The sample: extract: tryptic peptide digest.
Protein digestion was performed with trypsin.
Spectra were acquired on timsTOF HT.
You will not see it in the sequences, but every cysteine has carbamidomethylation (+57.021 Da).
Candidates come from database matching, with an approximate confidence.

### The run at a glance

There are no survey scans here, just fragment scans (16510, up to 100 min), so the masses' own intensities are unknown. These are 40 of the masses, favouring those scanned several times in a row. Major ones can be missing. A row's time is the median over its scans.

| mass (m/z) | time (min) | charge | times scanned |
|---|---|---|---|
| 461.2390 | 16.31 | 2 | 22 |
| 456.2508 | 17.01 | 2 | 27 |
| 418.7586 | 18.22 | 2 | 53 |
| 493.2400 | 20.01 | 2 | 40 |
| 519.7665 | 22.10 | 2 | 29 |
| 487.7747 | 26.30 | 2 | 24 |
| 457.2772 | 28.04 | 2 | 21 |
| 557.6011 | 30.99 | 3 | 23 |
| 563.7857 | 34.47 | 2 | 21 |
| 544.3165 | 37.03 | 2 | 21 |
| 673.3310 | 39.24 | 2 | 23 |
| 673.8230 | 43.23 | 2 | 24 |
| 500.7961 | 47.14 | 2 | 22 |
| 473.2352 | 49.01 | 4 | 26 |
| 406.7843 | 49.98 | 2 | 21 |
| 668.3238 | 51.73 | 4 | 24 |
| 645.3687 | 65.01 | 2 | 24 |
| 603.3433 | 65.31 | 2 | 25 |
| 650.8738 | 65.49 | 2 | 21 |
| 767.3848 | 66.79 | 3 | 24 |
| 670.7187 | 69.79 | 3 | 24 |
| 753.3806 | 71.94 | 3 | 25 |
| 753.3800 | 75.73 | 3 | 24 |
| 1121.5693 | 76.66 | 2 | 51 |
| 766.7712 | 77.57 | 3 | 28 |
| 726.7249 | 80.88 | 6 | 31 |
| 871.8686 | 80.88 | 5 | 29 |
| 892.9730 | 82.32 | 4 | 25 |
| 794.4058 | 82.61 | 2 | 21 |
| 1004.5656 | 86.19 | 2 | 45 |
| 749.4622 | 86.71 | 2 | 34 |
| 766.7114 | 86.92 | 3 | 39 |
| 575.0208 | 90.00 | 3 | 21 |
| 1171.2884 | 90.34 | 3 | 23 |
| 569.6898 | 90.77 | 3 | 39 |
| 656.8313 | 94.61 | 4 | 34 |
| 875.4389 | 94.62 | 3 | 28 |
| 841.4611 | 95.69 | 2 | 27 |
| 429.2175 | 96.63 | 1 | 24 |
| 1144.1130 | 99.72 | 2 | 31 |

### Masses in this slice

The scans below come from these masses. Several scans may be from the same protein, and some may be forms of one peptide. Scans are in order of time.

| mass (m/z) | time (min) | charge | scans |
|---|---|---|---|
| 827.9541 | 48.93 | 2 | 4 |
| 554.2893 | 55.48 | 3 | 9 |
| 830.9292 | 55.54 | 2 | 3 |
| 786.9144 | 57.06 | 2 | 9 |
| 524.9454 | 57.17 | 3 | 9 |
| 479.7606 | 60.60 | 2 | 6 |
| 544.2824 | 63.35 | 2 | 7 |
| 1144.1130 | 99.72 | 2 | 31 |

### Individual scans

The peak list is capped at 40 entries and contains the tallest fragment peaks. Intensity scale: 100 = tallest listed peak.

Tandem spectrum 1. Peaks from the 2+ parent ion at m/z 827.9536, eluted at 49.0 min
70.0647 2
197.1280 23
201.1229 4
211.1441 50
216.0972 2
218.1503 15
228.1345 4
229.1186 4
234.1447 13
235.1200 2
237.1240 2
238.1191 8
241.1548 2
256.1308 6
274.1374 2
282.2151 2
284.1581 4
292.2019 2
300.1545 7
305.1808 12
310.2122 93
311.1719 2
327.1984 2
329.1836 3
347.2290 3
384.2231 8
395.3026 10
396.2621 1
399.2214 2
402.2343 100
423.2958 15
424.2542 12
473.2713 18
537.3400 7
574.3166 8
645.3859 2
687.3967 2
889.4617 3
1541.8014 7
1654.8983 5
Fragment annotation: 218.1503 (y(2)), 305.1808 (y(3)), 402.2343 (y(4)), 473.2713 (y(5)), 574.3166 (y(6)), 687.3967 (y(7)), 889.4617 (y(9)), 1541.8014 (y(15)), 211.1441 (b(2)), 310.2122 (b(3)), 423.2958 (b(4)), 537.3400 (b(5)), 201.1229 (y(2)-NH3), 384.2231 (y(4)-H2O), 292.2019 (b(3)-H2O), 282.2151 (a(3)), 395.3026 (a(4)), 1654.8983 (precursor), 197.1280 (internal PV), 216.0972 (internal NT), 228.1345 (internal LN), 238.1191 (internal APS-H2O), 256.1308 (internal APS), 311.1719 (internal LNT-H2O), 329.1836 (internal LNT), 424.2542 (internal PVLN), 70.0647 (imm. P)
ID: IPVLNTQDSLTAPSAK
Assignment confidence: 99%
Other possibilities: n/a
Source protein: Histidine-rich glycoprotein (A0A8B9D1P6)

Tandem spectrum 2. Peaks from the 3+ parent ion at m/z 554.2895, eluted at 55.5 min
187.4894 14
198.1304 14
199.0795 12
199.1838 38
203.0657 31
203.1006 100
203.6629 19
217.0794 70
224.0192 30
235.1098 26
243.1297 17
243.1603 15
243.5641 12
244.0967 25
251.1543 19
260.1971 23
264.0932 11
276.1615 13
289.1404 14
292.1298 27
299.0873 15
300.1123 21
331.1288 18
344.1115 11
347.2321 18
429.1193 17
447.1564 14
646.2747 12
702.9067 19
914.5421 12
Fragment annotation: 260.1971 (y(2)), 347.2321 (y(3)), 276.1615 (y(5)++), 914.5421 (y(8)), 203.1006 (b(2)), 292.1298 (internal GFS)
ID: TTDSNEVHILGFSIK
Assignment confidence: 90%
Other possibilities: n/a
Source protein: Histidine-rich glycoprotein (A0A8B9D1P6)

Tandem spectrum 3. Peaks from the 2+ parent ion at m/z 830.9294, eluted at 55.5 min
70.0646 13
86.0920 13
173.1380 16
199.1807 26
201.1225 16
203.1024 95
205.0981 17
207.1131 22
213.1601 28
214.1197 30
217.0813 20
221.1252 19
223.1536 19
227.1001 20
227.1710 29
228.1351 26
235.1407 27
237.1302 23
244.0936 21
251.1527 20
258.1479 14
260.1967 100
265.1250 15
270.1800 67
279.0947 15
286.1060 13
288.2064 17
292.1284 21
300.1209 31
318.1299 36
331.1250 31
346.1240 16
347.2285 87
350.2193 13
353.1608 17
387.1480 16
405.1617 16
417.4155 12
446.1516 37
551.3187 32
The same neutral mass as scan 2, at another charge and at about the same time. Shared peaks include scan 2's b(2), y(2) and y(3).
Fragment annotation: 260.1967 (y(2)), 347.2285 (y(3)), 551.3187 (y(5)), 203.1024 (b(2)), 318.1299 (b(3)), 405.1617 (b(4)), 300.1209 (b(3)-H2O), 387.1480 (b(4)-H2O), 292.1284 (internal GFS), 331.1250 (internal SNE), 350.2193 (internal VHI), 446.1516 (internal DSNE)
ID: TTDSNEVHILGFSIK
Assignment confidence: 90%
Other possibilities: n/a
Source protein: Histidine-rich glycoprotein (A0A8B9D1P6)

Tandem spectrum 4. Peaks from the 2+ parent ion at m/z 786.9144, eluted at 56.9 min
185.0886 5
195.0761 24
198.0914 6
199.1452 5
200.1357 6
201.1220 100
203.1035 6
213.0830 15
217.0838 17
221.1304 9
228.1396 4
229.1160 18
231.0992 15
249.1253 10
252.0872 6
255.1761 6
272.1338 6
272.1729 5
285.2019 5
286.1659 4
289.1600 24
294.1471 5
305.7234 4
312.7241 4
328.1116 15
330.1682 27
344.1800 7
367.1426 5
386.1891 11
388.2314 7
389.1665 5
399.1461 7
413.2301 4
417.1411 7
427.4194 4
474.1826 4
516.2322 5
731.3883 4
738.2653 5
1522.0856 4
Fragment annotation: 289.1600 (y(2)), 388.2314 (y(3)), 201.1220 (b(2)), 330.1682 (b(3)), 272.1338 (y(2)-NH3)
ID: TVETDAGVALDLVNR
Assignment confidence: 30%
Other possibilities: other (confidence 70%)
Source protein: Histidine-rich glycoprotein (A0A8B9D1P6), if the peptide is right

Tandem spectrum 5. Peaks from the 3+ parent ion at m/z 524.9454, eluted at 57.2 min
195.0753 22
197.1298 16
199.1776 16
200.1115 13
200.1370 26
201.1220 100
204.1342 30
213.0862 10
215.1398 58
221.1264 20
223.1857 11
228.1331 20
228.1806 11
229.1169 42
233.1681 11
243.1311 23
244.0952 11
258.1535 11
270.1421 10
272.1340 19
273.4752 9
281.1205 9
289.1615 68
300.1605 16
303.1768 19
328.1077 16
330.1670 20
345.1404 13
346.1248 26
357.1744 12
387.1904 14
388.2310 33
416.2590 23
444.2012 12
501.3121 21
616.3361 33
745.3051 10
Fragment annotation: 289.1615 (y(2)), 388.2310 (y(3)), 501.3121 (y(4)), 616.3361 (y(5)), 201.1220 (b(2)), 330.1670 (b(3)), 272.1340 (y(2)-NH3), 300.1605 (y(5)-NH3++), 228.1331 (internal AGV), 345.1404 (internal TDAG), 346.1248 (internal ETD)
ID: TVETDAGVALDLVNR
Assignment confidence: 90%
Other possibilities: n/a
Source protein: Histidine-rich glycoprotein (A0A8B9D1P6)

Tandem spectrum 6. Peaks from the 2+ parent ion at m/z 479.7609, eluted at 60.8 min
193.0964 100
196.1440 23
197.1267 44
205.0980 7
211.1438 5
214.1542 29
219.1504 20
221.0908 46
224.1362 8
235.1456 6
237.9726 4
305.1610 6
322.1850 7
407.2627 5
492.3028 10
Fragment annotation: -
ID: no reliable match

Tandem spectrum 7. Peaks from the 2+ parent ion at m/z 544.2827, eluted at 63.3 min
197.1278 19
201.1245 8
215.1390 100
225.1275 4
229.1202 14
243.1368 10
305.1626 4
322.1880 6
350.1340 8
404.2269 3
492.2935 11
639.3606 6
Fragment annotation: 322.1880 (y(2)), 492.2935 (y(4)), 639.3606 (y(5)), 350.1340 (b(3)), 305.1626 (y(2)-NH3)
ID: EGYVFGLFR
Assignment confidence: 99%
Other possibilities: n/a
Source protein: Histidine-rich glycoprotein (A0A8B9D1P6)

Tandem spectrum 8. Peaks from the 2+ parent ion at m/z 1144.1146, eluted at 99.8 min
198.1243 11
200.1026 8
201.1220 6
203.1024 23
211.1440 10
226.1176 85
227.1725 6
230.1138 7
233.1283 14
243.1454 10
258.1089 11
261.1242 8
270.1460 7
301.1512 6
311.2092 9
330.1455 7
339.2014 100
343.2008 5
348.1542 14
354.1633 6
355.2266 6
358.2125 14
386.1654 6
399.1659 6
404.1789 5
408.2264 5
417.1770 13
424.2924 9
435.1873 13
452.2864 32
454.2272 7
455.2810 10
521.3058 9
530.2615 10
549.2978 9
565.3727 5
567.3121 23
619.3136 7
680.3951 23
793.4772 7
Fragment annotation: 203.1024 (y(2)), 567.3121 (b(5)), 680.3951 (b(6)), 793.4772 (b(7)), 549.2978 (b(5)-H2O), 201.1220 (a(2))
ID: LDLPQLLPLFPYSSIAQTSSP
Assignment confidence: 60%
Other possibilities: other (confidence 40%)
Source protein: Histidine-rich glycoprotein (A0A8B9D1P6), if the peptide is right

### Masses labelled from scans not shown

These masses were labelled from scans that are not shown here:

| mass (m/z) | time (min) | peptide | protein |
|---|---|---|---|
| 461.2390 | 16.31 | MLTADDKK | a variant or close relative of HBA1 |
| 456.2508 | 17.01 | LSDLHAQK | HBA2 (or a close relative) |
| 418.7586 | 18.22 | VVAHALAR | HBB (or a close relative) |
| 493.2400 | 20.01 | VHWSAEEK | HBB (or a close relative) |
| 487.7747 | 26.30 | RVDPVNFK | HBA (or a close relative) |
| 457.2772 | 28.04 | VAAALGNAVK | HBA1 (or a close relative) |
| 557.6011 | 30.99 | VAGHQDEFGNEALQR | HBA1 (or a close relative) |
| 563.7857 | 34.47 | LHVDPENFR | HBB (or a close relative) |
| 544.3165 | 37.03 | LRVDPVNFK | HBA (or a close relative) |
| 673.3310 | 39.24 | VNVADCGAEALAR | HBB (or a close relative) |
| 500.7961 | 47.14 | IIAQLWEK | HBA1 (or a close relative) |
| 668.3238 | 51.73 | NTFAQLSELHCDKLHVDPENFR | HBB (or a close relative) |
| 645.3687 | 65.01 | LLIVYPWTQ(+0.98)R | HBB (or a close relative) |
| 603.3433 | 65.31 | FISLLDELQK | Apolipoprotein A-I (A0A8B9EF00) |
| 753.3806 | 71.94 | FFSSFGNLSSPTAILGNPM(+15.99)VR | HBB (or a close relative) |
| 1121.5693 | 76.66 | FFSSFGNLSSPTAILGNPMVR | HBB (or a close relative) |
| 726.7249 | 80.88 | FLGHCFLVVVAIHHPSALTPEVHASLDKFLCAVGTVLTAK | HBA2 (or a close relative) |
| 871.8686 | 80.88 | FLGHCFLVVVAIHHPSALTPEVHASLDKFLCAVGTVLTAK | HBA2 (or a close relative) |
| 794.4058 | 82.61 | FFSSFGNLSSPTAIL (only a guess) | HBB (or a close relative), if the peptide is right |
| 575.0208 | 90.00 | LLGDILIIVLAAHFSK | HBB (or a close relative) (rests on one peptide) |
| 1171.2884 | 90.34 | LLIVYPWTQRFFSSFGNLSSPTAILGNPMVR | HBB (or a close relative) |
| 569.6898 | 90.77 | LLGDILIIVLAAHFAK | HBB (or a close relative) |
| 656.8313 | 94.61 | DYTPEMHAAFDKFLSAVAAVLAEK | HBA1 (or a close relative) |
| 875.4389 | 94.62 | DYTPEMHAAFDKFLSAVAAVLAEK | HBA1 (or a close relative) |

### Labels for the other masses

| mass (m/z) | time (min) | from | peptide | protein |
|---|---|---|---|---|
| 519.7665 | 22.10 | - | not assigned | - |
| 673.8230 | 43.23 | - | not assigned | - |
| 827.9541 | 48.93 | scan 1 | IPVLNTQDSLTAPSAK | Histidine-rich glycoprotein (A0A8B9D1P6) |
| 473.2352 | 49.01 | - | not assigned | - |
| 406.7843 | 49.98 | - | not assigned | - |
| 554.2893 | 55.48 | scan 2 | TTDSNEVHILGFSIK | Histidine-rich glycoprotein (A0A8B9D1P6) |
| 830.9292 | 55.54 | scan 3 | TTDSNEVHILGFSIK | Histidine-rich glycoprotein (A0A8B9D1P6) |
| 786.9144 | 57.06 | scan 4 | TVETDAGVALDLVNR (only a guess) | Histidine-rich glycoprotein (A0A8B9D1P6), if the peptide is right |
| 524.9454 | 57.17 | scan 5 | TVETDAGVALDLVNR | Histidine-rich glycoprotein (A0A8B9D1P6) |
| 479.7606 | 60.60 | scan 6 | not assigned | - |
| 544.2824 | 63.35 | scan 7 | EGYVFGLFR | Histidine-rich glycoprotein (A0A8B9D1P6) |
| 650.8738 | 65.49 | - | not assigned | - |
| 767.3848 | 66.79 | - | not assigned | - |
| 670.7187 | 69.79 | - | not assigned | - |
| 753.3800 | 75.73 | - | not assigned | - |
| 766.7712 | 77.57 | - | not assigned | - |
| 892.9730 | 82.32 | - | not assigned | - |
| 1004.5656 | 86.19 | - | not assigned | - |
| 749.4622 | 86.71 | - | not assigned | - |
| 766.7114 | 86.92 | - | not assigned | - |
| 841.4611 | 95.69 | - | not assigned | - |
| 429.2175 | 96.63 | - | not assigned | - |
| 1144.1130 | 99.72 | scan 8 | LDLPQLLPLFPYSSIAQTSSP (uncertain) | Histidine-rich glycoprotein (A0A8B9D1P6), if the peptide is right |

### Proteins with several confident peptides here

- Scans 1, 2, 3, 5 and 7: 4 peptides of Histidine-rich glycoprotein (A0A8B9D1P6). These scans cover residues 31-45, 49-57, 187-201 and 537-552 of its 622 residues. Scans 4 and 8 may belong here too.